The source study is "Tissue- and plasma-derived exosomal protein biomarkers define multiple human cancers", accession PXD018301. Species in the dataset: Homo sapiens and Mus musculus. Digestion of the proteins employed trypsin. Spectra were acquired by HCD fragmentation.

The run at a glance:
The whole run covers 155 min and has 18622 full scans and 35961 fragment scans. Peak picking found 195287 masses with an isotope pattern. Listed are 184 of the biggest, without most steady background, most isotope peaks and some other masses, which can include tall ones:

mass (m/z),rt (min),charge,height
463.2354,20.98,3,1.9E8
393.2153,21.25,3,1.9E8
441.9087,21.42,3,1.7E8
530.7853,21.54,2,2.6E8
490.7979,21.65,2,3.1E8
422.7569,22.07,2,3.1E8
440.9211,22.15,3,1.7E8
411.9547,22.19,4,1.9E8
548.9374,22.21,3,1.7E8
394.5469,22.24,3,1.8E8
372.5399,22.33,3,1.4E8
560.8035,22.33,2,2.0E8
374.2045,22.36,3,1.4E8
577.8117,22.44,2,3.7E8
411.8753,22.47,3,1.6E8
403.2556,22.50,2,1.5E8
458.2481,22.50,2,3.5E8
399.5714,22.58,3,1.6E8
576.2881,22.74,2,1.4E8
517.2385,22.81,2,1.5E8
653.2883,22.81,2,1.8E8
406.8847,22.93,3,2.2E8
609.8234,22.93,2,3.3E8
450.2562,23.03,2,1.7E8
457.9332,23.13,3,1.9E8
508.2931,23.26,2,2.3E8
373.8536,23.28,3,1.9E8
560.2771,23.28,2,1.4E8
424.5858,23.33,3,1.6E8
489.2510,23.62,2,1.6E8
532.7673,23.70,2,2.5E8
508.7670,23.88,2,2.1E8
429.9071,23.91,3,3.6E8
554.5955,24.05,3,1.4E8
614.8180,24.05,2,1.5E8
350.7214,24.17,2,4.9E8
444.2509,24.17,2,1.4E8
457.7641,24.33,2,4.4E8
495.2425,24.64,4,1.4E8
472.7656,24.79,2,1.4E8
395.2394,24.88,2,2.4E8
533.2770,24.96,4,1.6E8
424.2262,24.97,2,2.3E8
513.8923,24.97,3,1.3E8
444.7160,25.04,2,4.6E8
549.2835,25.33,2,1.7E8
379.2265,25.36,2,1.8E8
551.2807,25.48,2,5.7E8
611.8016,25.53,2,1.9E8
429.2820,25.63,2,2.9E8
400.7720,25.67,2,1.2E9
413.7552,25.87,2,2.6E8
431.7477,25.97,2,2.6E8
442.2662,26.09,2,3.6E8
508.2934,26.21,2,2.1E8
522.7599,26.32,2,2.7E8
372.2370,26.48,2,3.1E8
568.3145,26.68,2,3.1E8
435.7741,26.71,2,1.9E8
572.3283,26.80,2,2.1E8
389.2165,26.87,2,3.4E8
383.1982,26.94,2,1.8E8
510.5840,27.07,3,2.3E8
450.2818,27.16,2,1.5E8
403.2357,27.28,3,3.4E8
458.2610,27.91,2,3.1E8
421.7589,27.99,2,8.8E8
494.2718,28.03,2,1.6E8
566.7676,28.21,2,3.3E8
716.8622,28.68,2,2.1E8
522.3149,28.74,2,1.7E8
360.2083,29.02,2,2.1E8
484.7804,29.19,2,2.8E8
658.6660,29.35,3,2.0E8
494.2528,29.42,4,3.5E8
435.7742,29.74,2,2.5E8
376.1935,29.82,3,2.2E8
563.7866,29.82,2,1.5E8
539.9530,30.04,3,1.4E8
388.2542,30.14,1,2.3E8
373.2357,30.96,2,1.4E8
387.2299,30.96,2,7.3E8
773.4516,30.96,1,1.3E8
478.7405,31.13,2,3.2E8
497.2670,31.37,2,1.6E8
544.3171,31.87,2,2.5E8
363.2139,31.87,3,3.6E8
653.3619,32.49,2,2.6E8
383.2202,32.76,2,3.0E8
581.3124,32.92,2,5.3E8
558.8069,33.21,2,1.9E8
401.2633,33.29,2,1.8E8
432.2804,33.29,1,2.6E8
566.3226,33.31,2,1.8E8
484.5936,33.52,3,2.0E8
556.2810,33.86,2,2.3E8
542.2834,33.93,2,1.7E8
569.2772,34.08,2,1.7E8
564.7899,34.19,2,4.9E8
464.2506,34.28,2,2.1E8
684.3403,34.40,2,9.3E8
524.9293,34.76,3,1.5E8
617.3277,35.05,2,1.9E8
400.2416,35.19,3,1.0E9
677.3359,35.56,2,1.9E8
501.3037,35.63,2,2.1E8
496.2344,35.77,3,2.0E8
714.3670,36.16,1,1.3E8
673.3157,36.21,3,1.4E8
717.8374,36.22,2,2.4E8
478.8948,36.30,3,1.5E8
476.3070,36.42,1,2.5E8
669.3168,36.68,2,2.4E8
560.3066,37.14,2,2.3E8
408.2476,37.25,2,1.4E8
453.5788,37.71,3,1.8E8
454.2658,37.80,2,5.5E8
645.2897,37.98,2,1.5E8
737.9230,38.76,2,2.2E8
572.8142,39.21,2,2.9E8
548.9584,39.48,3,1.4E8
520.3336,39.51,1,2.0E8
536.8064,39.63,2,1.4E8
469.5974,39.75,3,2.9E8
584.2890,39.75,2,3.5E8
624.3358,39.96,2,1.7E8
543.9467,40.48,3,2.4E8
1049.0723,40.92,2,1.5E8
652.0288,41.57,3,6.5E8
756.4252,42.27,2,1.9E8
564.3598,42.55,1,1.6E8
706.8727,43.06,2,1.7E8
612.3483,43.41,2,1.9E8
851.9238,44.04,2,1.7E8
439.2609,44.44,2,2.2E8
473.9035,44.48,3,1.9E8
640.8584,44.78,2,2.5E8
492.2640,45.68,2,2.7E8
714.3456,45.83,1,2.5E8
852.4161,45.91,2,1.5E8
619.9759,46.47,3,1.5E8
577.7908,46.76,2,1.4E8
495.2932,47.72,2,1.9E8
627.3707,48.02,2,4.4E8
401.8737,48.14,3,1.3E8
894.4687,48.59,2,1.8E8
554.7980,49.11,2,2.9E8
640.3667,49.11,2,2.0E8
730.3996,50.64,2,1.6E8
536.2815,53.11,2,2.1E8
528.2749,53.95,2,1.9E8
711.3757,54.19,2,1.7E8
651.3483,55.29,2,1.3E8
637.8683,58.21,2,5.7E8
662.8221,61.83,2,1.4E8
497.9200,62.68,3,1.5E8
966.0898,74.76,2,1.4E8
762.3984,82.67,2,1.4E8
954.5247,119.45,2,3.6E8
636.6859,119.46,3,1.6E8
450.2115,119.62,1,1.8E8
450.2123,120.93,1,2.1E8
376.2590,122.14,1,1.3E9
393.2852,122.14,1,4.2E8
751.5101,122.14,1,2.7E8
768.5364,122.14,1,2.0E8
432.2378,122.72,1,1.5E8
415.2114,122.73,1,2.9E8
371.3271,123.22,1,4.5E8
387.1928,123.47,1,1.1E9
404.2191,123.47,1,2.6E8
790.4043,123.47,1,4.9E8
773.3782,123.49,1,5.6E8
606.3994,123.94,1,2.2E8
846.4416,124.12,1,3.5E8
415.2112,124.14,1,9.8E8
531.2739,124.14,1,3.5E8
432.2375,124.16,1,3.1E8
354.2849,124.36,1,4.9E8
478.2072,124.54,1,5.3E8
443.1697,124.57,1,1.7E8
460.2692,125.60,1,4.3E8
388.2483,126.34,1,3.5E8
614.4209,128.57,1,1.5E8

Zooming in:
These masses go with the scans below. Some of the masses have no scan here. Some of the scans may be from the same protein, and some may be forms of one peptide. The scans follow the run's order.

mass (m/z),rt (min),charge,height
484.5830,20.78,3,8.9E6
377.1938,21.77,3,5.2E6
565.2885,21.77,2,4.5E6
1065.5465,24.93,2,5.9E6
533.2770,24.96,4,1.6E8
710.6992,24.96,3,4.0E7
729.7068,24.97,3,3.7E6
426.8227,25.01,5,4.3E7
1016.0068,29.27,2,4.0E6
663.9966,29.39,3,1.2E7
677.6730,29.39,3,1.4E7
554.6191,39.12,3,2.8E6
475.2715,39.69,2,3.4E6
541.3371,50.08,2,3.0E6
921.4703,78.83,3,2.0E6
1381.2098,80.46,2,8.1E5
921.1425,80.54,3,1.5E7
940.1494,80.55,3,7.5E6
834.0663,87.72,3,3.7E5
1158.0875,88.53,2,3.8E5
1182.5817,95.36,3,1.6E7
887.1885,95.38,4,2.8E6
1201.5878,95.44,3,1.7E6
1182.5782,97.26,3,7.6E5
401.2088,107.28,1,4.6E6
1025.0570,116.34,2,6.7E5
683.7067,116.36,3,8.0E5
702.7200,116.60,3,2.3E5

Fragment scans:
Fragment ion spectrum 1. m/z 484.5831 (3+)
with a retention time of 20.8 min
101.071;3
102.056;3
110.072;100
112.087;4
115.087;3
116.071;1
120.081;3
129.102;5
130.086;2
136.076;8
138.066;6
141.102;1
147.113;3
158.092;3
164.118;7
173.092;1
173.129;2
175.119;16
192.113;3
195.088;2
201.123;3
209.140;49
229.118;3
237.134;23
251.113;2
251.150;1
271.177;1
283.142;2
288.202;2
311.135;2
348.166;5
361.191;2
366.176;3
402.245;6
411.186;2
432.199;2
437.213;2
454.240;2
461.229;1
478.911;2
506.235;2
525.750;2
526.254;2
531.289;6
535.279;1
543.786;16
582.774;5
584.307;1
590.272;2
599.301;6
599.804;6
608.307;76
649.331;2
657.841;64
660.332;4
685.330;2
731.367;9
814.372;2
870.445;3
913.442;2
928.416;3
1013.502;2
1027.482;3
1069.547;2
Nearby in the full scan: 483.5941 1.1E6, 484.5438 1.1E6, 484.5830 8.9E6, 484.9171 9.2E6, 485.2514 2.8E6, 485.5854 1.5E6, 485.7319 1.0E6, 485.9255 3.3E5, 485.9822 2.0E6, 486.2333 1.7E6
Best candidate: HVEAQRAEENIR (secure, 99%)
Fragment assignments:
101.07: imm(Q)
102.06: imm(E)
110.07: imm(H)
112.09: imm(R-17)
158.09: y1-17
175.12: y1
201.12: internal VE-28
209.14: a2
229.12: internal VE
237.13: b2
271.18: y2-17
283.14: b5^2
288.20: y2
348.17: b3-18
361.19: b6^2
366.18: b3
402.25: y3
437.21: b4
461.23: b8^2
478.91: precursor-17^3
525.75: b9^2
526.25: b9^2 iso1
531.29: y4
535.28: y9-17^2
543.79: y9^2
582.77: b10^2
599.30: y10-18^2
599.80: y10-18^2 iso1
608.31: y10^2
649.33: y11-17^2
657.84: y11^2
660.33: y5
731.37: y6
870.45: y7-17
1069.55: y9-17

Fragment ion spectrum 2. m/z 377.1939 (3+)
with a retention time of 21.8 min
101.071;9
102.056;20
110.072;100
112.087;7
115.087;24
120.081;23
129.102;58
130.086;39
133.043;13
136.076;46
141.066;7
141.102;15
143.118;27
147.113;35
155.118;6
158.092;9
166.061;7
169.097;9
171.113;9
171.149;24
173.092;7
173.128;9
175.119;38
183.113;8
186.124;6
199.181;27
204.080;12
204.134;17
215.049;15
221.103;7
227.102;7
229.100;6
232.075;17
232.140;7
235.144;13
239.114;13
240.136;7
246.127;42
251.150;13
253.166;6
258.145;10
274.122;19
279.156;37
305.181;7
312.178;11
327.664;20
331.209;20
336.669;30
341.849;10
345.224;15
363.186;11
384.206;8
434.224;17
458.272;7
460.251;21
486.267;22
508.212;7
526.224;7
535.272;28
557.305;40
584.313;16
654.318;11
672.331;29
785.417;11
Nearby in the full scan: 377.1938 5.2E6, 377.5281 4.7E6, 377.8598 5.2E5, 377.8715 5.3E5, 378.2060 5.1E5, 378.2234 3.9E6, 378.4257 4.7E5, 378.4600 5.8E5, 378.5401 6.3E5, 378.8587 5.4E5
Best candidate: AC(cam)LIHTASEK (secure, 99%)
Fragment assignments:
102.06: imm(E)
110.07: imm(H)
129.10: y1-18
130.09: y1-17
133.04: imm(C(cam))
147.11: y1
173.09: y3-18^2
204.08: a2
232.08: b2
258.15: y2-18
327.66: y6-18^2
336.67: y6^2
363.19: y3
384.21: y7-18^2
434.22: y4
535.27: y5
654.32: y6-18
672.33: y6
785.42: y7

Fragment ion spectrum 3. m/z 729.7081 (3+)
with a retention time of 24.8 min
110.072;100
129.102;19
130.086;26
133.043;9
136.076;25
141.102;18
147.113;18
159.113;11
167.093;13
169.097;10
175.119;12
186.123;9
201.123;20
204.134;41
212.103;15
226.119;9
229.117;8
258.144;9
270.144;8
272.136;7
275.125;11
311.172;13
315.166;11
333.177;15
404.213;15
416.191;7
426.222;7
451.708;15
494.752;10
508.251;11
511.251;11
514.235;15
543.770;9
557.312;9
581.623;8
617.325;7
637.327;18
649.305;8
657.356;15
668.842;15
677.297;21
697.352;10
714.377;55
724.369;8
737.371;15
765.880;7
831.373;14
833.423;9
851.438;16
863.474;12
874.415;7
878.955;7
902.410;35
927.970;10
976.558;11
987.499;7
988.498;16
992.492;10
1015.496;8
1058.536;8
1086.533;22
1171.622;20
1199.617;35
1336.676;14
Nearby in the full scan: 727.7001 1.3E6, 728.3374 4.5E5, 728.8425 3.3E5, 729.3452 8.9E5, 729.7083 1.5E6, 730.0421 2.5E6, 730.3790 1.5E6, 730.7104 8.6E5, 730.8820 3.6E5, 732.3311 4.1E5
Best candidate: RDQNYPGAIAIHHPNVAE(cam)K (favoured, 65%); alternatively RDQNYPGAIAIHHPNVAEK(cam) (outside chance, 10%)
Fragment assignments, assuming the first:
110.07: imm(H)
129.10: y1-18
130.09: y1-17
136.08: imm(Y)
147.11: y1
167.09: y2^2
212.10: internal PN
226.12: internal PGA
272.14: b2
275.13: internal HH
311.17: internal PNV
315.17: y2-18
333.18: y2
404.21: y3
416.19: b7^2
426.22: y7^2
451.71: b8^2
494.75: y8^2
508.25: b9^2
514.24: b4
543.77: b10^2
617.33: y5
649.31: a5
668.84: b12^2
677.30: b5
697.35: y6-17
714.38: y6
737.37: b13^2
831.37: b7
833.42: y7-18
851.44: y7
874.42: a8
902.41: b8
927.97: b17^2
987.50: a9
988.50: y8
1015.50: b9
1058.54: a10
1086.53: b10
1171.62: a11
1199.62: b11
1336.68: b12

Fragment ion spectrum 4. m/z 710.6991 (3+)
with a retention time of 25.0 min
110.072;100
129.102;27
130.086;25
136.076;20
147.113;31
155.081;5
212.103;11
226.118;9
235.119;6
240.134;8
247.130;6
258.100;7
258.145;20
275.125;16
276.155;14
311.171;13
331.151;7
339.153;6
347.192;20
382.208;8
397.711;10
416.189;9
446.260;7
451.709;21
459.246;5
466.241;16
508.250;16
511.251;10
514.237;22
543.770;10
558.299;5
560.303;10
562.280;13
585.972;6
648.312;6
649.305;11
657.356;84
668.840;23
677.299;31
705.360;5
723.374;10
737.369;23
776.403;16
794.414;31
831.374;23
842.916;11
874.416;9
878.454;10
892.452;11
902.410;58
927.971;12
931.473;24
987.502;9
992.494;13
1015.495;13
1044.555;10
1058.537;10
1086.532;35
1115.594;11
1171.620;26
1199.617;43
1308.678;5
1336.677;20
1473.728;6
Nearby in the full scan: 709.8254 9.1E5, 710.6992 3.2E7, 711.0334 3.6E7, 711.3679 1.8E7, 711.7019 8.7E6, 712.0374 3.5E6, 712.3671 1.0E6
Best candidate: RDQNYPGAIAIHHPNVAEK (secure, 99%)
Fragment assignments:
110.07: imm(H)
129.10: y1-18
130.09: y1-17
136.08: imm(Y)
147.11: y1
155.08: internal PG
212.10: internal PN
226.12: internal PGA
235.12: internal HP
247.13: internal HH-28
258.15: y2-18
275.13: internal HH
276.16: y2
311.17: internal PNV
339.15: b5^2
347.19: y3
382.21: internal PNVA
397.71: y7^2
416.19: b7^2
446.26: y4
451.71: b8^2
459.25: internal AIHH
466.24: y8^2
508.25: b9^2
511.25: internal PNVAE
514.24: b4
543.77: b10^2
558.30: y10^2
560.30: y5
649.31: a5
657.36: y6
668.84: b12^2
677.30: b5
737.37: b13^2
776.40: y7-18
794.41: y7
831.37: b7
842.92: b15^2
874.42: a8
892.45: b16^2
902.41: b8
927.97: b17^2
931.47: y8
987.50: y18^2
992.49: b18^2
1015.50: b9
1044.56: y9
1058.54: a10
1086.53: b10
1115.59: y10
1171.62: a11
1199.62: b11
1308.68: a12
1336.68: b12
1473.73: b13

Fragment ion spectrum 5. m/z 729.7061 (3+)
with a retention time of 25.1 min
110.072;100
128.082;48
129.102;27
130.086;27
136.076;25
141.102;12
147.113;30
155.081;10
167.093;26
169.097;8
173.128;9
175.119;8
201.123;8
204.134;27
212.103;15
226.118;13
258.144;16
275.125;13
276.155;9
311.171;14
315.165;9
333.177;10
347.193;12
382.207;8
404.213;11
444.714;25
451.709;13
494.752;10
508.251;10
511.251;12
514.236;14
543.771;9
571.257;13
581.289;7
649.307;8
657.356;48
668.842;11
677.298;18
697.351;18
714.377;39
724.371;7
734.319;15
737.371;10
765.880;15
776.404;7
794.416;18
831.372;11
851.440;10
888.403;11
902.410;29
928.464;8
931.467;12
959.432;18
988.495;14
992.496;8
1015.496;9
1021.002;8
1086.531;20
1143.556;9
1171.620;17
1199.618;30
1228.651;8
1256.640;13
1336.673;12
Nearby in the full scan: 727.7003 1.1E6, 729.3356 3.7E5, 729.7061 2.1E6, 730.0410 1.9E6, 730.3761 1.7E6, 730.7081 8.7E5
Best candidate: unidentified

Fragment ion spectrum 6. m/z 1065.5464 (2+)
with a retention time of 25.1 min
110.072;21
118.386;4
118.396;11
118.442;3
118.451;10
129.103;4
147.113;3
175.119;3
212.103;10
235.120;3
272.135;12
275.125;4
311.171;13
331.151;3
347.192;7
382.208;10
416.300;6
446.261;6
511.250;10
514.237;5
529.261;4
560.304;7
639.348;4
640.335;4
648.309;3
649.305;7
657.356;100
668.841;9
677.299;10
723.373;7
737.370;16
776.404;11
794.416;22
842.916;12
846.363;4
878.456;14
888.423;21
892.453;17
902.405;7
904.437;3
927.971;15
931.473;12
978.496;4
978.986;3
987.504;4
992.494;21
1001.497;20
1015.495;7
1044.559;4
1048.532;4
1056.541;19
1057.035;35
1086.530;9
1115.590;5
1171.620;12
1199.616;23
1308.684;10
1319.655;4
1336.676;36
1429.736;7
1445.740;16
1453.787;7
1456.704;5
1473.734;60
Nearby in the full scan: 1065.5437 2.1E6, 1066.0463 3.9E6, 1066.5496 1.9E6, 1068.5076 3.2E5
The same neutral mass as scan 4, at another charge and at about the same time. Recurring here: scan 4's y4, y5, y6, y7, y8, y9, y10 and y18^2.
Best candidate: RDQNYPGAIAIHHPNVAEK (secure, 99%)
Fragment assignments:
110.07: imm(H)
129.10: y1-18
147.11: y1
212.10: internal PN
235.12: internal HP
272.14: b2
275.13: internal HH
311.17: internal PNV
347.19: y3
382.21: internal PNVA
446.26: y4
511.25: internal PNVAE
514.24: b4
560.30: y5
639.35: y6-18
640.34: y6-17
649.31: a5
657.36: y6
668.84: b12^2
677.30: b5
737.37: b13^2
776.40: y7-18
794.42: y7
842.92: b15^2
892.45: b16^2
902.41: b8
927.97: b17^2
931.47: y8
978.50: y18-18^2
978.99: y18-17^2
987.50: y18^2
992.49: b18^2
1015.50: b9
1044.56: y9
1056.54: precursor-18^2
1057.04: precursor-17^2
1086.53: b10
1115.59: y10
1171.62: a11
1199.62: b11
1308.68: a12
1319.66: b12-17
1336.68: b12
1445.74: a13
1453.79: y14
1456.70: b13-17
1473.73: b13

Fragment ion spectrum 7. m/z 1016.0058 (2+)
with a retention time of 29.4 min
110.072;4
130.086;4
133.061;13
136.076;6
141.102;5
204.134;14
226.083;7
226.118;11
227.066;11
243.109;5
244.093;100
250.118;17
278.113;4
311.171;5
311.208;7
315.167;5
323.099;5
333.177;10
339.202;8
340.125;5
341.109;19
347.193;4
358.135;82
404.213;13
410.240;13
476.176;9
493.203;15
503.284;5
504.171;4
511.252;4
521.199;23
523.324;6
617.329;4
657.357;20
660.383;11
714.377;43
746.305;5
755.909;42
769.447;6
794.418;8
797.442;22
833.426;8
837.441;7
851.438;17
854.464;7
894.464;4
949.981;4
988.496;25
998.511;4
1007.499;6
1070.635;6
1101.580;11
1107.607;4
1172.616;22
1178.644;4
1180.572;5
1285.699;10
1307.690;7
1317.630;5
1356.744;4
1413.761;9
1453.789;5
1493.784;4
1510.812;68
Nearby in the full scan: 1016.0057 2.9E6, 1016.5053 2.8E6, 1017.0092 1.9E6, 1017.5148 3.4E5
Best candidate: DQNYPGAIAIHHPNVAEK(cam) (uncertain, 40%); alternatively DQNYPGAIAIHHPNVAE(cam)K (outside chance, 35%)
Fragment assignments, assuming the first:
110.07: imm(H)
136.08: imm(Y)
204.13: y1
226.08: b2-18
226.12: internal PGA
227.07: b2-17
243.11: internal QN
244.09: b2
250.12: internal NY-28
278.11: internal NY
311.17: internal PNV
315.17: y2-18
333.18: y2
339.20: internal PGAI
340.13: b3-18
341.11: b3-17
358.14: b3
404.21: y3
410.24: internal PGAIA
493.20: a4
503.28: y4
504.17: b4-17
511.25: internal PNVAE
521.20: b4
523.32: internal PGAIAI
617.33: y5
714.38: y6
746.31: b7
755.91: y14^2
833.43: y7-18
837.44: y15^2
851.44: y7
894.46: y16^2
949.98: y17-17^2
988.50: y8
1007.50: precursor-17^2
1101.58: y9
1172.62: y10
1180.57: b11
1285.70: y11
1317.63: b12
1356.74: y12
1413.76: y13
1493.78: y14-17
1510.81: y14

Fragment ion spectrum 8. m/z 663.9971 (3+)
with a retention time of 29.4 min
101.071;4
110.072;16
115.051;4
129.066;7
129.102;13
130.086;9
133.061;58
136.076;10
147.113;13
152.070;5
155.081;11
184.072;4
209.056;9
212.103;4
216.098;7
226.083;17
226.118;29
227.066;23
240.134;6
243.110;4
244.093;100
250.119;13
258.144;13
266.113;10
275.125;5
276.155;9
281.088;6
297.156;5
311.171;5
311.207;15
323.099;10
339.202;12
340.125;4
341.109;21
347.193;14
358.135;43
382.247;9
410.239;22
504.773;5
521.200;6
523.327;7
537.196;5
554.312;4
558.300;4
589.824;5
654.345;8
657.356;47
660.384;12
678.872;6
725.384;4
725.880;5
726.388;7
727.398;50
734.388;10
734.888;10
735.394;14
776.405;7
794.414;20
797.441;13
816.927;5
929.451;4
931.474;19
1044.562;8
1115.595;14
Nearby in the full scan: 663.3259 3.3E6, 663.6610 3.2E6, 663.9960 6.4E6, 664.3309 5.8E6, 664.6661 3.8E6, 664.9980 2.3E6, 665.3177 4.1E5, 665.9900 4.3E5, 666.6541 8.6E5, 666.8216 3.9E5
Compared with scan 4, the neutral mass is about 140.11 Da lighter. Shared peaks include scan 4's y2, y3, y6, y7, y8, y9, y10 and y10^2.
Best candidate: DQNYP(ox)GAIAIHHPNVAEK (favoured, 70%)
Fragment assignments:
101.07: imm(Q)
110.07: imm(H)
129.07: internal GA
129.10: y1-18
130.09: y1-17
136.08: imm(Y)
147.11: y1
212.10: internal PN
216.10: a2
226.08: b2-18
227.07: b2-17
243.11: internal QN
244.09: b2
258.14: y2-18
275.13: internal HH
276.16: y2
311.17: internal PNV
340.13: b3-18
341.11: b3-17
347.19: y3
358.14: b3
521.20: b4
558.30: y10^2
657.36: y6
678.87: y13^2
726.39: y14-18^2
735.39: y14^2
776.41: y7-18
794.41: y7
816.93: y15^2
931.47: y8
1044.56: y9
1115.60: y10

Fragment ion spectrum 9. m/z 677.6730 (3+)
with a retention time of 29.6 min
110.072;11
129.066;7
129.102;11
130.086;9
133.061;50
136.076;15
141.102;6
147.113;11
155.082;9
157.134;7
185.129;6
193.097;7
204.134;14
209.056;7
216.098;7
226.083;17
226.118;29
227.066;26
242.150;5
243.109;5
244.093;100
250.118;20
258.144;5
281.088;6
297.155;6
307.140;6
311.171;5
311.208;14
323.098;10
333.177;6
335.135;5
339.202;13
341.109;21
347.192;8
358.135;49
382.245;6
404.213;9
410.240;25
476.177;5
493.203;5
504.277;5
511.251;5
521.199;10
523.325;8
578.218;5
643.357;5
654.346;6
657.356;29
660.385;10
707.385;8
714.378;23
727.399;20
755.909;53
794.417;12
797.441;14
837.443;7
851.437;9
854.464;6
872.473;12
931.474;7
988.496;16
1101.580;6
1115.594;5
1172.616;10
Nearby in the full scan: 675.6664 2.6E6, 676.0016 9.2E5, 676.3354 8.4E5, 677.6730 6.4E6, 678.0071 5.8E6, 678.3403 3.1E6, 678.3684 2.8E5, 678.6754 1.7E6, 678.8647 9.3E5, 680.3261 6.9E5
Best candidate: DQNYPGAIAIHH(cam)PNVAEK (outside chance, 30%); alternatively DQNYPGAIAIH(cam)HPNVAEK (outside chance, 25%); alternatively DQNYPGAIAIHHPNVAE(cam)K (outside chance, 15%)
Fragment assignments, assuming the first:
110.07: imm(H)
129.07: internal GA
129.10: y1-18
130.09: y1-17
136.08: imm(Y)
147.11: y1
155.08: internal PG
157.13: internal AI-28
185.13: internal AI
216.10: a2
226.08: b2-18
226.12: internal PGA
227.07: b2-17
242.15: internal GAI
243.11: internal QN
244.09: b2
258.14: y2-18
311.17: internal PNV
339.20: internal PGAI
341.11: b3-17
347.19: y3
358.14: b3
410.24: internal PGAIA
493.20: a4
511.25: internal PNVAE
521.20: b4
523.33: internal PGAIAI
643.36: y11^2
657.36: y6
707.39: y13^2
755.91: y14^2
837.44: y15^2
851.44: y7
988.50: y8
1101.58: y9
1172.62: y10

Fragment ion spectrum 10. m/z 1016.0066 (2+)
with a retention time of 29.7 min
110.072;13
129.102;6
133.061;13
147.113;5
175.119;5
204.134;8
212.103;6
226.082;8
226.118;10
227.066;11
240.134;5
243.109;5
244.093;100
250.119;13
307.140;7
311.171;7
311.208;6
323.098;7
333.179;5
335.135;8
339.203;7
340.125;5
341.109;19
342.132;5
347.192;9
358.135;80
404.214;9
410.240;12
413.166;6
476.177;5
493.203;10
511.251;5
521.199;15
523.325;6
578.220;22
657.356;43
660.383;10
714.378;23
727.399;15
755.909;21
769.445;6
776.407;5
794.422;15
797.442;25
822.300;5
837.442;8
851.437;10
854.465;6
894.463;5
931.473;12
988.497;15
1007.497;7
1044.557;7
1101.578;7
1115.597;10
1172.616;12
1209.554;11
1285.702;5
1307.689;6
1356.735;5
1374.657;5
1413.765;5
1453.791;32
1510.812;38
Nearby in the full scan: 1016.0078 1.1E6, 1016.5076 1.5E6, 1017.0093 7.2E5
Relative to scan 4, this peptide measures about 99.08 Da lighter. The peaks in common include scan 4's y1, y3, y6 and y7. Moved by the same mass: scan 4's b13 to 1374.66 (b12 here).
Best candidate: DQNYPGAIAIH(cam)HPNVAEK (uncertain, 55%); alternatively DQNYPGAIAIHH(cam)PNVAEK (outside chance, 15%)
Fragment assignments, assuming the first:
110.07: imm(H)
129.10: y1-18
147.11: y1
212.10: internal PN
226.08: b2-18
226.12: internal PGA
227.07: b2-17
243.11: internal QN
244.09: b2
311.17: internal PNV
339.20: internal PGAI
340.13: b3-18
341.11: b3-17
347.19: y3
358.14: b3
410.24: internal PGAIA
493.20: a4
511.25: internal PNVAE
521.20: b4
523.33: internal PGAIAI
657.36: y6
755.91: y14^2
776.41: y7-18
794.42: y7
837.44: y15^2
894.46: y16^2
988.50: y8
1007.50: precursor-17^2
1101.58: y9
1172.62: y10
1285.70: y11
1356.74: y12
1374.66: b12
1413.77: y13
1510.81: y14

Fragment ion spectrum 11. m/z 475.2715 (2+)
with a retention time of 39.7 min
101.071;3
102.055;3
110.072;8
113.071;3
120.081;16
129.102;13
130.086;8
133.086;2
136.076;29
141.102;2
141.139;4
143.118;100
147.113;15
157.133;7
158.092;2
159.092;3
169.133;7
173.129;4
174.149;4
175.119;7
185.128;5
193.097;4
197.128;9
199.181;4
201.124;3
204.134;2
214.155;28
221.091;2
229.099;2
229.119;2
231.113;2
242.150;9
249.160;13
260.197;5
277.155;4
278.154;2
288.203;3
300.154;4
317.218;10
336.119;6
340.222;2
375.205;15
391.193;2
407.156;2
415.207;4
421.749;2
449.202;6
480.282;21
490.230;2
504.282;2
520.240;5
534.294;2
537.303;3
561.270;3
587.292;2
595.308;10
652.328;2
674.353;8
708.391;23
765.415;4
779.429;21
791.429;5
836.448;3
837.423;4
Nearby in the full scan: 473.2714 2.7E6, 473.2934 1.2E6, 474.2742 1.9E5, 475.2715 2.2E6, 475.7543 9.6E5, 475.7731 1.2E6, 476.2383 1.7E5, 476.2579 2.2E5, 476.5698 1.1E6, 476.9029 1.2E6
Best candidate: (cam)-LALDYGIK (outside chance, 35%); alternatively (cam)-LAIDYGIK (outside chance, 35%)
Fragment assignments, assuming the first:
129.10: y1-18
130.09: y1-17
136.08: imm(Y)
143.12: a1
147.11: y1
157.13: internal AL-28
185.13: internal AL
193.10: internal YG-28
201.12: internal LD-28
214.16: a2
221.09: internal YG
229.12: internal LD
242.15: b2
260.20: y2
300.15: internal ALD
317.22: y3
336.12: internal DYG
449.20: internal LDYG
480.28: y4
595.31: y5
708.39: y6
779.43: y7

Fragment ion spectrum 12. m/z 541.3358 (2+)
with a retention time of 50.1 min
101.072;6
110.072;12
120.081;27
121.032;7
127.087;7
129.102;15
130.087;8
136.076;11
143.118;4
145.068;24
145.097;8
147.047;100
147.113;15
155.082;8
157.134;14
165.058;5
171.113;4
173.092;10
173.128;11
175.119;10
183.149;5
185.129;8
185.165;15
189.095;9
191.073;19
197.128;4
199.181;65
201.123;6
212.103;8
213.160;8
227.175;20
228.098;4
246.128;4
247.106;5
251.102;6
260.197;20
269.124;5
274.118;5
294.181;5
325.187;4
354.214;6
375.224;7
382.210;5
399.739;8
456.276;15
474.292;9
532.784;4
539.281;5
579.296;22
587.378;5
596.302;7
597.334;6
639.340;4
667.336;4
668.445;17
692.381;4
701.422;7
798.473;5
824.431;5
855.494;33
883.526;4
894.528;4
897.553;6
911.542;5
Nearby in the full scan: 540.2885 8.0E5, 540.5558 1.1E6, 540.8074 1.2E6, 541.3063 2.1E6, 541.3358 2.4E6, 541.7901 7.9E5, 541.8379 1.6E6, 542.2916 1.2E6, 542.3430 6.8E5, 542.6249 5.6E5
Best candidate: LLGPNIVDLK (secure, 99%)
Fragment assignments:
129.10: y1-18
130.09: y1-17
147.11: y1
199.18: a2
227.18: b2
260.20: y2
269.12: internal GPN
325.19: internal PNI
375.22: y3
382.21: internal LGPN
399.74: y7^2
474.29: y4
539.28: internal PNIVD
587.38: y5
701.42: y6
798.47: y7
855.49: y8

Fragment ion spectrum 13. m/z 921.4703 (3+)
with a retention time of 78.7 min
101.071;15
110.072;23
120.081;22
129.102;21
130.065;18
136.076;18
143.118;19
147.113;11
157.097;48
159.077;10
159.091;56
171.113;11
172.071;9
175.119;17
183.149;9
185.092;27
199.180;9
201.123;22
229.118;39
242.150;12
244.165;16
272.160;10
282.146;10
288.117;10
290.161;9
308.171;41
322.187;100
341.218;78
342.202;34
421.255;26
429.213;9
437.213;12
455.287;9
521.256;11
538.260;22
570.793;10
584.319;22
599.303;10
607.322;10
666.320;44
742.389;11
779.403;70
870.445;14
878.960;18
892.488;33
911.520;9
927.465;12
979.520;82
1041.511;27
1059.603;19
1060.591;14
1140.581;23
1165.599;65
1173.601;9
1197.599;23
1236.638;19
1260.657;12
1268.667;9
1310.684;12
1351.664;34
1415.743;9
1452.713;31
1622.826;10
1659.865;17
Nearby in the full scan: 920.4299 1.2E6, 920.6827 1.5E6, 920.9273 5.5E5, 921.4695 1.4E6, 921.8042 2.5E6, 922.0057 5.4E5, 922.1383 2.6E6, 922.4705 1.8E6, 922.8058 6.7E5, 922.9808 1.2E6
Best candidate: GLHLYGTQGNVGLTN(deam)AWSIIQTDFR (secure, 99%)
Fragment assignments:
101.07: imm(Q)
110.07: imm(H)
120.08: imm(F)
129.10: internal VG-28
136.08: imm(Y)
143.12: a2
157.10: internal VG
159.08: internal GT
159.09: imm(W)
171.11: b2
172.07: internal GN
175.12: y1
201.12: internal SI
242.15: internal IQ
272.16: internal GLT
288.12: internal TN(deam)A
290.16: b3-18
308.17: b3
322.19: y2
421.26: b4
437.21: y3
521.26: b10^2
538.26: y4
570.79: b11^2
584.32: b5
599.30: b12^2
666.32: y5
742.39: b7
779.40: y6
870.45: b8
892.49: y7
927.47: b9
979.52: y8
1041.51: b10
1140.58: b11
1165.60: y9
1197.60: b12
1236.64: y10
1310.68: b13
1351.66: y11
1452.71: y12
1622.83: y14

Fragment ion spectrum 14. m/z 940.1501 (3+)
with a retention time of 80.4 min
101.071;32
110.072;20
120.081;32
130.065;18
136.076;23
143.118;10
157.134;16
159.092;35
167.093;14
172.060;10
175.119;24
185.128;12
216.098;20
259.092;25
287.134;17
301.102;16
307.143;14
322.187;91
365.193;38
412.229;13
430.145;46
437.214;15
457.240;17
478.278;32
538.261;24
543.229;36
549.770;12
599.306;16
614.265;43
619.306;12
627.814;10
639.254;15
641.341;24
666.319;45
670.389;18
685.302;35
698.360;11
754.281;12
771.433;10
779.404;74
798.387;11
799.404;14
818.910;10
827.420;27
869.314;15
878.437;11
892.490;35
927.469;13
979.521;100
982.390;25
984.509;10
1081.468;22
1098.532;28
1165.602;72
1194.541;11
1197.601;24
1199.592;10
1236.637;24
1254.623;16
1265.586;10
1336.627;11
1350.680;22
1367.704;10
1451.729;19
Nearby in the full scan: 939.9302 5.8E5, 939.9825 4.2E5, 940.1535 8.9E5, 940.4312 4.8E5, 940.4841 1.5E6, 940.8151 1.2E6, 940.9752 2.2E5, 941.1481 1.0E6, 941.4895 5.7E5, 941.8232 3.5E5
Best candidate: GLH(cam)LYGTQGNVGLTNAWSIIQTDFR (uncertain, 45%); alternatively (cam)-GLHLYGTQGNVGLTNAWSIIQTDFR (outside chance, 25%)
Fragment assignments, assuming the first:
101.07: imm(Q)
110.07: imm(H)
120.08: imm(F)
136.08: imm(Y)
143.12: a2
159.09: imm(W)
175.12: y1
216.10: internal TN
287.13: internal GTQ
322.19: y2
365.19: b3
437.21: y3
478.28: b4
538.26: y4
549.77: b10^2
599.31: b11^2
619.31: b12-17^2
627.81: b12^2
641.34: b5
666.32: y5
698.36: b6
779.40: y6
799.40: b7
818.91: b16-17^2
827.42: b16^2
892.49: y7
927.47: b8
979.52: y8
1098.53: b10
1165.60: y9
1197.60: b11
1236.64: y10
1254.62: b12
1350.68: y11
1367.70: b13
1451.73: y12

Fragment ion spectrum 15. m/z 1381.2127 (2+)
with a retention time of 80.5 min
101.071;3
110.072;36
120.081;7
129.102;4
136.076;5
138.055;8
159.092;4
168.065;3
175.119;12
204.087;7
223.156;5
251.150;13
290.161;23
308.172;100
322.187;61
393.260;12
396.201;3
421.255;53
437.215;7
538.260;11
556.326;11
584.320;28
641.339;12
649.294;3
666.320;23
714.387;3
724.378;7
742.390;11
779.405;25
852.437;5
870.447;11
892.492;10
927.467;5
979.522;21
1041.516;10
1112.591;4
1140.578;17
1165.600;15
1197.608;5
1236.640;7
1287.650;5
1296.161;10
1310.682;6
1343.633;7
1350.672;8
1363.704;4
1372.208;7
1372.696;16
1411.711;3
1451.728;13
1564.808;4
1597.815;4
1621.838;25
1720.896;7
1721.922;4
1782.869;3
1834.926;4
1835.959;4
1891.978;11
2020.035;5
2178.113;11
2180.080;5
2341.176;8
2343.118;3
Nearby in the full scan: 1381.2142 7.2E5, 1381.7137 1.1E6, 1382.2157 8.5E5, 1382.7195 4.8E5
Compared with scan 13, the neutral mass is about 0.98 Da lighter. The peaks in common include scan 13's y3, y4, y5, y6, y7, y8, y9 and y10. Moved by the same mass: that scan's y11 to 1350.67, y12 to 1451.73, y14 to 1621.84.
Best candidate: GLHLYGTQGNVGLTNAWSIIQTDFR (secure, 99%)
Fragment assignments:
101.07: imm(Q)
110.07: imm(H)
120.08: imm(F)
136.08: imm(Y)
159.09: imm(W)
175.12: y1
223.16: internal LH-28
251.15: internal LH
290.16: b3-18
308.17: b3
322.19: y2
393.26: a4
421.26: b4
437.22: y3
538.26: y4
556.33: a5
584.32: b5
641.34: b6
649.29: y5-17
666.32: y5
724.38: b7-18
742.39: b7
779.41: y6
852.44: b8-18
870.45: b8
892.49: y7
927.47: b9
979.52: y8
1041.52: b10
1112.59: b21^2
1140.58: b11
1165.60: y9
1197.61: b12
1236.64: y10
1287.65: y23-17^2
1296.16: y23^2
1310.68: b13
1350.67: y11
1372.21: precursor-18^2
1372.70: precursor-17^2
1451.73: y12
1564.81: y13
1621.84: y14
1720.90: y15
1782.87: b17
1834.93: y16
1891.98: y17
2020.04: y18
2178.11: y20
2341.18: y21

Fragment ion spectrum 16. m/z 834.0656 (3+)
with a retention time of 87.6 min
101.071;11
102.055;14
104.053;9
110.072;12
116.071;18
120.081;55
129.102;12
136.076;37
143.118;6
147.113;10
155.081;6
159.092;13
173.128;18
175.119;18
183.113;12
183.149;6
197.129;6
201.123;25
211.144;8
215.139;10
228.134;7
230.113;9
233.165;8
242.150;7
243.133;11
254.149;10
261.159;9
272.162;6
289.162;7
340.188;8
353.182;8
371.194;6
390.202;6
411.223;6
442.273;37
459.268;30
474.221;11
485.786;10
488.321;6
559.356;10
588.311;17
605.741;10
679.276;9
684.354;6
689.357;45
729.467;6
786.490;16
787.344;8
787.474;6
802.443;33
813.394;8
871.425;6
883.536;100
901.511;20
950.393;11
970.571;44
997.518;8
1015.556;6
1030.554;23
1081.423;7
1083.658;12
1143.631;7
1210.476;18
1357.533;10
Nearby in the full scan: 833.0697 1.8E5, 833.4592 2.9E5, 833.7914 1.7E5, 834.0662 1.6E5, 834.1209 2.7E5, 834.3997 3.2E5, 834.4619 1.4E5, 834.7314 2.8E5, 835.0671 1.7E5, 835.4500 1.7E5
Best candidate: SRQGDENYMEFLEVLTEGLNR (secure, 99%)
Fragment assignments:
101.07: imm(Q)
102.06: imm(E)
104.05: imm(M)
120.08: imm(F)
136.08: imm(Y)
175.12: y1
289.16: y2
390.20: internal EFL
459.27: y4
588.31: y5
605.74: b10^2
679.28: b11^2
689.36: y6
802.44: y7
901.51: y8
950.39: b8
1030.55: y9
1081.42: b9
1143.63: y10
1210.48: b10
1357.53: b11

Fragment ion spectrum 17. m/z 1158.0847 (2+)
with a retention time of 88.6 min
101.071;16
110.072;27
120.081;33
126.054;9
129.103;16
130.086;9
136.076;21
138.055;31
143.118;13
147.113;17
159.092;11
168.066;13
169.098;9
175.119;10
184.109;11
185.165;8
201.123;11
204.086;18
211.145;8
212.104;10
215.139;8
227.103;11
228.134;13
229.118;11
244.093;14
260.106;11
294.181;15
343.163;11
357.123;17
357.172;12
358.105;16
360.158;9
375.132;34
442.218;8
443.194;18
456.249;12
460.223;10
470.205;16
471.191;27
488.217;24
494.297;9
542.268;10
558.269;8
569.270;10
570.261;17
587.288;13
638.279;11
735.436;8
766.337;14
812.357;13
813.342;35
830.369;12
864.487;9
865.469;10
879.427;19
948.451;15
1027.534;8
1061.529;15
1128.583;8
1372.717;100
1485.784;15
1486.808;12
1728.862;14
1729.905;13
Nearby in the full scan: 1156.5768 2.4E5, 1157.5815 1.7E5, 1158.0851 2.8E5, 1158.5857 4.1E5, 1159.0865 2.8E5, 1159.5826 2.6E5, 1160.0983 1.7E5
Best candidate: QMDLVNEIPFTYEQLSIFK (secure, 99%)
Fragment assignments:
101.07: a1
120.08: imm(F)
129.10: y1-18
130.09: y1-17
136.08: imm(Y)
147.11: y1
201.12: internal LS
211.15: internal IP
229.12: internal DL
244.09: internal NE
260.11: b2
294.18: y2
343.16: internal VNE
357.12: b3-18
358.11: b3-17
360.16: internal MDL
375.13: b3
460.22: a4
470.21: b4-18
471.19: b4-17
488.22: b4
494.30: y4
569.27: b5-18
570.26: b5-17
587.29: b5
638.28: internal PFTYE
735.44: y6
766.34: internal PFTYEQ
812.36: b7-18
813.34: b7-17
830.37: b7
864.49: y7
1027.53: y8
1128.58: y9
1372.72: y11
1485.78: y12
1728.86: y14

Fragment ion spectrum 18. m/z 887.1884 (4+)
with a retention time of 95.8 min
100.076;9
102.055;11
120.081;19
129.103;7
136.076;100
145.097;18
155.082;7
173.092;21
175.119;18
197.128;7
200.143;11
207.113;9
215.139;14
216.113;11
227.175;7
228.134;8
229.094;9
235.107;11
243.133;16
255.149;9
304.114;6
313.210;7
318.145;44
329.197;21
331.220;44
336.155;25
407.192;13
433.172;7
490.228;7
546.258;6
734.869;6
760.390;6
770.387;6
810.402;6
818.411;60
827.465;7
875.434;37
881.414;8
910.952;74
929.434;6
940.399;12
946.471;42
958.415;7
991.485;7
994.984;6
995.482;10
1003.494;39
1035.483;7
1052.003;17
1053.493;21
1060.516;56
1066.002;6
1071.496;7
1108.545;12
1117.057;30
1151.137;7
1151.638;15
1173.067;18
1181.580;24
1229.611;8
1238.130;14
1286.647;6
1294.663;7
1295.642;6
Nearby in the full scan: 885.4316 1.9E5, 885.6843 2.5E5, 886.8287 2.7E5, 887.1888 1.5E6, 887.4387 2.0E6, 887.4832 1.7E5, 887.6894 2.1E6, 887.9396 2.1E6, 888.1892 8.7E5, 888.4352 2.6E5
Best candidate: ATYATSDFTLLELNNAANPAFNLFWAGWDRR (secure, 99%)
Fragment assignments:
102.06: imm(E)
120.08: imm(F)
136.08: imm(Y)
145.10: a2
155.08: b2-18
173.09: b2
175.12: y1
197.13: internal TL-18
207.11: internal YA-28
215.14: internal TL
227.18: internal LL
228.13: internal LN
229.09: internal NN
235.11: internal YA
243.13: internal LE
304.11: internal TSD
313.21: y2-18
318.15: b3-18
331.22: y2
336.16: b3
407.19: b4
490.23: b5-18
760.39: y6
818.41: y13^2
875.43: y14^2
910.95: y15^2
929.43: y7-17
940.40: b9-18
946.47: y7
958.42: b9
994.98: y17-17^2
995.48: y17-17^2 iso1
1003.49: y17^2
1052.00: y18-17^2
1053.49: b10-18
1060.52: y18^2
1071.50: b10
1108.55: y19-17^2
1117.06: y19^2
1173.07: y20-17^2
1181.58: y20^2
1229.61: y21-17^2
1238.13: y21^2
1294.66: y22^2

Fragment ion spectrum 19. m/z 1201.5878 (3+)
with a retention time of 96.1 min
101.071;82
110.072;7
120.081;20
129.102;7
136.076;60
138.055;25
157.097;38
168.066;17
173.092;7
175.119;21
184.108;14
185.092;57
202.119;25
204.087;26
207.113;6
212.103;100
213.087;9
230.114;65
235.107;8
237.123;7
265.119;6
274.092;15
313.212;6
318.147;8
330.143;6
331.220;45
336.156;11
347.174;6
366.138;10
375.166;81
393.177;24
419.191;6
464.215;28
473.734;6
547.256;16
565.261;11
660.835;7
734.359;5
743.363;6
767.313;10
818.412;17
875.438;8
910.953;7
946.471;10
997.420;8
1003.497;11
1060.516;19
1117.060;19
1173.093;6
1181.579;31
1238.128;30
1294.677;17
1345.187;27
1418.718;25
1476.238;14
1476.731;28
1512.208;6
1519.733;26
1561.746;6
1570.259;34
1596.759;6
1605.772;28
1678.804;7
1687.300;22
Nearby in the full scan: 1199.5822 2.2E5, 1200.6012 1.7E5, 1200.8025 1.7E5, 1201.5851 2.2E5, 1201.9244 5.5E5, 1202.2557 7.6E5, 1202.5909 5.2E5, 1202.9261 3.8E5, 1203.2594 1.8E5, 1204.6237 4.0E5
Against scan 18, this peptide measures about 57.02 Da heavier. Recurring here: that scan's y14^2, y15^2, y17^2, y18^2, y19^2, y20^2, y21^2 and y22^2. Moved by the same mass: scan 18's b2 to 230.11, b3 to 393.18, b4 to 464.22.
Best candidate: (cam)-ATYATSDFTLLELNNAANPAFNLFWAGWDRR (favoured, 75%)
Fragment assignments:
101.07: a1
120.08: imm(F)
136.08: imm(Y)
173.09: internal AT
175.12: y1
202.12: a2
207.11: internal YA-28
212.10: b2-18
230.11: b2
235.11: internal YA
237.12: internal TY-28
265.12: internal TY
313.21: y2-18
318.15: internal TYA-18
331.22: y2
336.16: internal TYA
375.17: b3-18
393.18: b3
464.22: b4
473.73: y7^2
547.26: b5-18
565.26: b5
660.84: y10^2
734.36: y11^2
743.36: y6-17
767.31: b7
818.41: y13^2
875.44: y14^2
910.95: y15^2
946.47: y7
997.42: b9-18
1003.50: y17^2
1060.52: y18^2
1117.06: y19^2
1181.58: y20^2
1238.13: y21^2
1294.68: y22^2
1345.19: y23^2
1418.72: y24^2
1476.24: y25^2
1476.73: y25^2 iso1
1519.73: y26^2
1561.75: y27-17^2
1570.26: y27^2
1605.77: y28^2
1678.80: y29-17^2
1687.30: y29^2

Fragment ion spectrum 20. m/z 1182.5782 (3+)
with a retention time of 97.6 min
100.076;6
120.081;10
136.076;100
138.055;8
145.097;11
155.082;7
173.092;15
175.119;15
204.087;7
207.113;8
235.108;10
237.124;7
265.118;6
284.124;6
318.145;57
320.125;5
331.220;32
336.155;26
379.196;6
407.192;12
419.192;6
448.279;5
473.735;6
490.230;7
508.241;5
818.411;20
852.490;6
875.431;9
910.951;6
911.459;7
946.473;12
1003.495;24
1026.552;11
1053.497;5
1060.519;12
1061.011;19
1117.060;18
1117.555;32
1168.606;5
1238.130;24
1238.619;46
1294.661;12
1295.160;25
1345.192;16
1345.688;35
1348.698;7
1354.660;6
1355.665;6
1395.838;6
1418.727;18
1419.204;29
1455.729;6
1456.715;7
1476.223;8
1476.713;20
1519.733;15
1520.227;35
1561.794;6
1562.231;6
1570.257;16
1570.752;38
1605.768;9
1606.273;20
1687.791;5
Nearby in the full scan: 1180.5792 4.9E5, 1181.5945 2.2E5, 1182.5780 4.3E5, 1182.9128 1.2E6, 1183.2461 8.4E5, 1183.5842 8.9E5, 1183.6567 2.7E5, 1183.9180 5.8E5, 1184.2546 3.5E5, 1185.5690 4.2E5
Same neutral mass as scan 18, in a different charge state, but 2 min later. Recurring here: that scan's y13^2, y14^2, y15^2, y17^2, y18^2, y19^2, y21^2 and y22^2.
Best candidate: ATYATSDFTLLELNNAANPAFNLFWAGWDRR (secure, 99%)
Fragment assignments:
120.08: imm(F)
136.08: imm(Y)
145.10: a2
155.08: b2-18
173.09: b2
175.12: y1
207.11: internal YA-28
235.11: internal YA
237.12: internal TY-28
265.12: internal TY
318.15: b3-18
331.22: y2
336.16: b3
379.20: a4
407.19: b4
473.74: y7^2
490.23: b5-18
508.24: b5
818.41: y13^2
875.43: y14^2
910.95: y15^2
911.46: y15^2 iso1
946.47: y7
1003.50: y17^2
1053.50: b10-18
1060.52: y18^2
1061.01: y18^2 iso1
1117.06: y19^2
1117.56: y19^2 iso1
1238.13: y21^2
1294.66: y22^2
1295.16: y22^2 iso1
1345.19: y23^2
1345.69: y23^2 iso1
1418.73: y24^2
1476.22: y25^2
1476.71: y25^2 iso1
1519.73: y26^2
1520.23: y26^2 iso1
1570.26: y27^2
1570.75: y27^2 iso1
1605.77: y28^2
1606.27: y28^2 iso1

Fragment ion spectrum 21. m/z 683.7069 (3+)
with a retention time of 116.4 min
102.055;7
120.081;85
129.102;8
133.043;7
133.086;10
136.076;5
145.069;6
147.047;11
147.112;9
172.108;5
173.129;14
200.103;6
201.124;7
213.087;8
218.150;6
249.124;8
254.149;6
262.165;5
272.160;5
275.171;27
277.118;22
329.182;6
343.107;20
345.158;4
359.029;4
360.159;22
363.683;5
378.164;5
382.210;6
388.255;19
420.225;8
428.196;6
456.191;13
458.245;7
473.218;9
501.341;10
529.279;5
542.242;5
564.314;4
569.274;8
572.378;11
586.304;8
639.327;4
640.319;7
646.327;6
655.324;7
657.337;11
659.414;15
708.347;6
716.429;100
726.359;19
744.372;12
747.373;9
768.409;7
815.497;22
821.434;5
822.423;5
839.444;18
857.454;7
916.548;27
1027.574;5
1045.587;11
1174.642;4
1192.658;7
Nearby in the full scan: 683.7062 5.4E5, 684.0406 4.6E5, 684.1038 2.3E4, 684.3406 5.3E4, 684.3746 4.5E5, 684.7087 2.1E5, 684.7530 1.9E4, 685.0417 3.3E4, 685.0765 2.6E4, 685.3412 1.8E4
Best candidate: QAC(cam)ILASIFETVGSALLGAK (secure, 99%)
Fragment assignments:
102.06: imm(E)
120.08: imm(F)
129.10: y1-18
133.04: imm(C(cam))
147.11: y1
172.11: a2
200.10: b2
201.12: y2-17
218.15: y2
249.12: internal FE-28
254.15: internal LAS-18
272.16: internal LAS
275.17: y3
277.12: internal FE
329.18: internal GSAL
343.11: b3-17
345.16: internal AC(cam)I
378.16: internal FET
388.26: y4
456.19: b4-17
458.25: internal AC(cam)IL
473.22: b4
501.34: y5
569.27: b5-17
572.38: y6
586.30: b5
639.33: b6-18
657.34: b6
659.41: y7
716.43: y8
726.36: b7-18
744.37: b7
815.50: y9
839.44: b8-18
857.45: b8
916.55: y10
1027.57: y11-18
1045.59: y11
1174.64: y12-18
1192.66: y12

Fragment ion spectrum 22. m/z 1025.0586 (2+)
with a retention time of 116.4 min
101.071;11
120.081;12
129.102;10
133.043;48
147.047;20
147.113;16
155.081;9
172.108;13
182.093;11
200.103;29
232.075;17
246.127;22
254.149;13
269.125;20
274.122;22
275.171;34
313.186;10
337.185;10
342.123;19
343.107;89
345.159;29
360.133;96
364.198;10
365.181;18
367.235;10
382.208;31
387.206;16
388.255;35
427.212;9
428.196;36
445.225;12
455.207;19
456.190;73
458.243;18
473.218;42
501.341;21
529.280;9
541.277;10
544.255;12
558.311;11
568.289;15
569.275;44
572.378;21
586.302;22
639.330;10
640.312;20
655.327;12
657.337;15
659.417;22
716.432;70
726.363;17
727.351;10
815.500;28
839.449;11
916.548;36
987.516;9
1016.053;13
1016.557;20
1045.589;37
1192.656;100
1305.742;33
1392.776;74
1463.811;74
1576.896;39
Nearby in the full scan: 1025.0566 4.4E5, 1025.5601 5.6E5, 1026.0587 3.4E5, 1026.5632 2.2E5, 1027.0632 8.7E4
The same neutral mass as scan 21, in a different charge state and at about the same time. Recurring here: that scan's y4, y5, y6, y8, y9, y10, y11 and y12.
Best candidate: QAC(cam)ILASIFETVGSALLGAK (secure, 99%)
Fragment assignments:
101.07: a1
120.08: imm(F)
129.10: y1-18
133.04: imm(C(cam))
147.11: y1
172.11: a2
182.09: b2-18
200.10: b2
232.08: internal AC(cam)
246.13: internal C(cam)I-28
274.12: internal C(cam)I
275.17: y3
342.12: b3-18
343.11: b3-17
345.16: internal AC(cam)I
360.13: b3
387.21: internal C(cam)IL
388.26: y4
445.23: a4
455.21: b4-18
456.19: b4-17
458.24: internal AC(cam)IL
473.22: b4
501.34: y5
558.31: a5
568.29: b5-18
569.28: b5-17
572.38: y6
586.30: b5
639.33: b6-18
640.31: b6-17
657.34: b6
716.43: y8
726.36: b7-18
727.35: b7-17
815.50: y9
839.45: b8-18
916.55: y10
1016.05: precursor-18^2
1016.56: precursor-18^2 iso1
1045.59: y11
1192.66: y12
1305.74: y13
1392.78: y14
1463.81: y15
1576.90: y16

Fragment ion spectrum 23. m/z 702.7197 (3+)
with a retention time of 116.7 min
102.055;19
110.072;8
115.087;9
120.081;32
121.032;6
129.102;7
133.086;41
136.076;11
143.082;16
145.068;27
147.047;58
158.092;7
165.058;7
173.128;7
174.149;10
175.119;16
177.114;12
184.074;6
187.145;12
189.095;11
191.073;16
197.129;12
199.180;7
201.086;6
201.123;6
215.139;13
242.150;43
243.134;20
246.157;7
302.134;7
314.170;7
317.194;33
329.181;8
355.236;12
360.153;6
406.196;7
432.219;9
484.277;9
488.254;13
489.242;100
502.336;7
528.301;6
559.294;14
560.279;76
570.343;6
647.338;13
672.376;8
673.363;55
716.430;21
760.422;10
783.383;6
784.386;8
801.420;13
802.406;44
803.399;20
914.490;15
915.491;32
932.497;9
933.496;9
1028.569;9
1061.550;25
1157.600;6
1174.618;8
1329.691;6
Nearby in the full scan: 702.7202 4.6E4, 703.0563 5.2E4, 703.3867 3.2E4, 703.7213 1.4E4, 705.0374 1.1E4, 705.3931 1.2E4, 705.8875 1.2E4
Best candidate: (cam)-QAC(cam)ILASIFETVGSALLGAK (outside chance, 30%); alternatively TLTDIEQKVQRYSQQLR (outside chance, 20%)
Fragment assignments, assuming the first:
102.06: imm(E)
120.08: imm(F)
129.10: y1-18
158.09: a1
201.12: y2-17
716.43: y8
783.38: b7-18
914.49: b8
1028.57: y11-17
1061.55: b9

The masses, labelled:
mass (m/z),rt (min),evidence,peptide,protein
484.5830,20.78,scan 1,HVEAQRAEENIR,Slc12a7
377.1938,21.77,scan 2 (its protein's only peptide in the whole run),AC(cam)LIHTASEK,Slc39a6 (rests on one peptide)
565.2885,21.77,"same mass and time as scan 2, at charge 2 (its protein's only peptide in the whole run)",AC(cam)LIHTASEK,Slc39a6 (rests on one peptide)
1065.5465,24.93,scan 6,RDQNYPGAIAIHHPNVAEK,"Protease 1 (P15636) of Achromobacter lyticus, a contaminant"
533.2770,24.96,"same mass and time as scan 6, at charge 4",RDQNYPGAIAIHHPNVAEK,"Protease 1 (P15636) of Achromobacter lyticus, a contaminant"
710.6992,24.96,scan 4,RDQNYPGAIAIHHPNVAEK,"Protease 1 (P15636) of Achromobacter lyticus, a contaminant"
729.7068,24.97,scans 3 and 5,RDQNYPGAIAIHHPNVAE(cam)K (uncertain),"Protease 1 (P15636) of Achromobacter lyticus, a contaminant, if the peptide is right"
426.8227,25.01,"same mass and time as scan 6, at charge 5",RDQNYPGAIAIHHPNVAEK,"Protease 1 (P15636) of Achromobacter lyticus, a contaminant"
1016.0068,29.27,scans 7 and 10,DQNYPGAIAIH(cam)HPNVAEK (uncertain),"Protease 1 (P15636) of Achromobacter lyticus, a contaminant, if the peptide is right"
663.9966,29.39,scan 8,DQNYP(ox)GAIAIHHPNVAEK (uncertain),"Protease 1 (P15636) of Achromobacter lyticus, a contaminant, if the peptide is right"
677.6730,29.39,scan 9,DQNYPGAIAIHH(cam)PNVAEK (only a guess),"Protease 1 (P15636) of Achromobacter lyticus, a contaminant, if the peptide is right"
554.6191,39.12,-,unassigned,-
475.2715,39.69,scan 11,(cam)-LALDYGIK (only a guess),"Rab8a (or a close relative), if the peptide is right"
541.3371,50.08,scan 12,LLGPNIVDLK,Msln
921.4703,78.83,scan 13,GLHLYGTQGNVGLTN(deam)AWSIIQTDFR,Tspan4
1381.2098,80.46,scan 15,GLHLYGTQGNVGLTNAWSIIQTDFR,Tspan4
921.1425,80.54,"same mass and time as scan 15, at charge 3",GLHLYGTQGNVGLTNAWSIIQTDFR,Tspan4
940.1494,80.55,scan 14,GLH(cam)LYGTQGNVGLTNAWSIIQTDFR (only a guess),"Tspan4, if the peptide is right"
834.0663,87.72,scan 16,SRQGDENYMEFLEVLTEGLNR,Slc12a7
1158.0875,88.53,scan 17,QMDLVNEIPFTYEQLSIFK,Msln
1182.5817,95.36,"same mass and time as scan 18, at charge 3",ATYATSDFTLLELNNAANPAFNLFWAGWDRR,"Protease 1 (P15636) of Achromobacter lyticus, a contaminant"
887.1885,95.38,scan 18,ATYATSDFTLLELNNAANPAFNLFWAGWDRR,"Protease 1 (P15636) of Achromobacter lyticus, a contaminant"
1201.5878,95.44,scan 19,(cam)-ATYATSDFTLLELNNAANPAFNLFWAGWDRR (uncertain),"Protease 1 (P15636) of Achromobacter lyticus, a contaminant, if the peptide is right"
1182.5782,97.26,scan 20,ATYATSDFTLLELNNAANPAFNLFWAGWDRR,"Protease 1 (P15636) of Achromobacter lyticus, a contaminant"
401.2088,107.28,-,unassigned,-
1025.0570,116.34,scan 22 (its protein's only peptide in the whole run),QAC(cam)ILASIFETVGSALLGAK,Slc20a1 (rests on one peptide)
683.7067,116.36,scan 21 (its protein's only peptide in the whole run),QAC(cam)ILASIFETVGSALLGAK,Slc20a1 (rests on one peptide)
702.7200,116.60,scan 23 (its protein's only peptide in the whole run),(cam)-QAC(cam)ILASIFETVGSALLGAK (only a guess),"Slc20a1, if the peptide is right (rests on one peptide)"

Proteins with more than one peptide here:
- Scans 1 and 16: 2 peptides of Solute carrier family 12 member 7 (Slc12a7, Q9WVL3). These scans cover residues 739-750 and 1047-1067 of its 1083 residues.
- Scans 4, 6, 18 and 20: 2 peptides of Protease 1 (P15636, Achromobacter lyticus), a common contaminant. These scans cover residues 312-360 of its 653 residues. Scans 3, 7, 8, 9, 10 and 19 may belong here too.
- Scans 12 and 17: 2 peptides of Mesothelin (Msln, Q61468). These scans cover residues 337-355 and 544-553 of its 625 residues.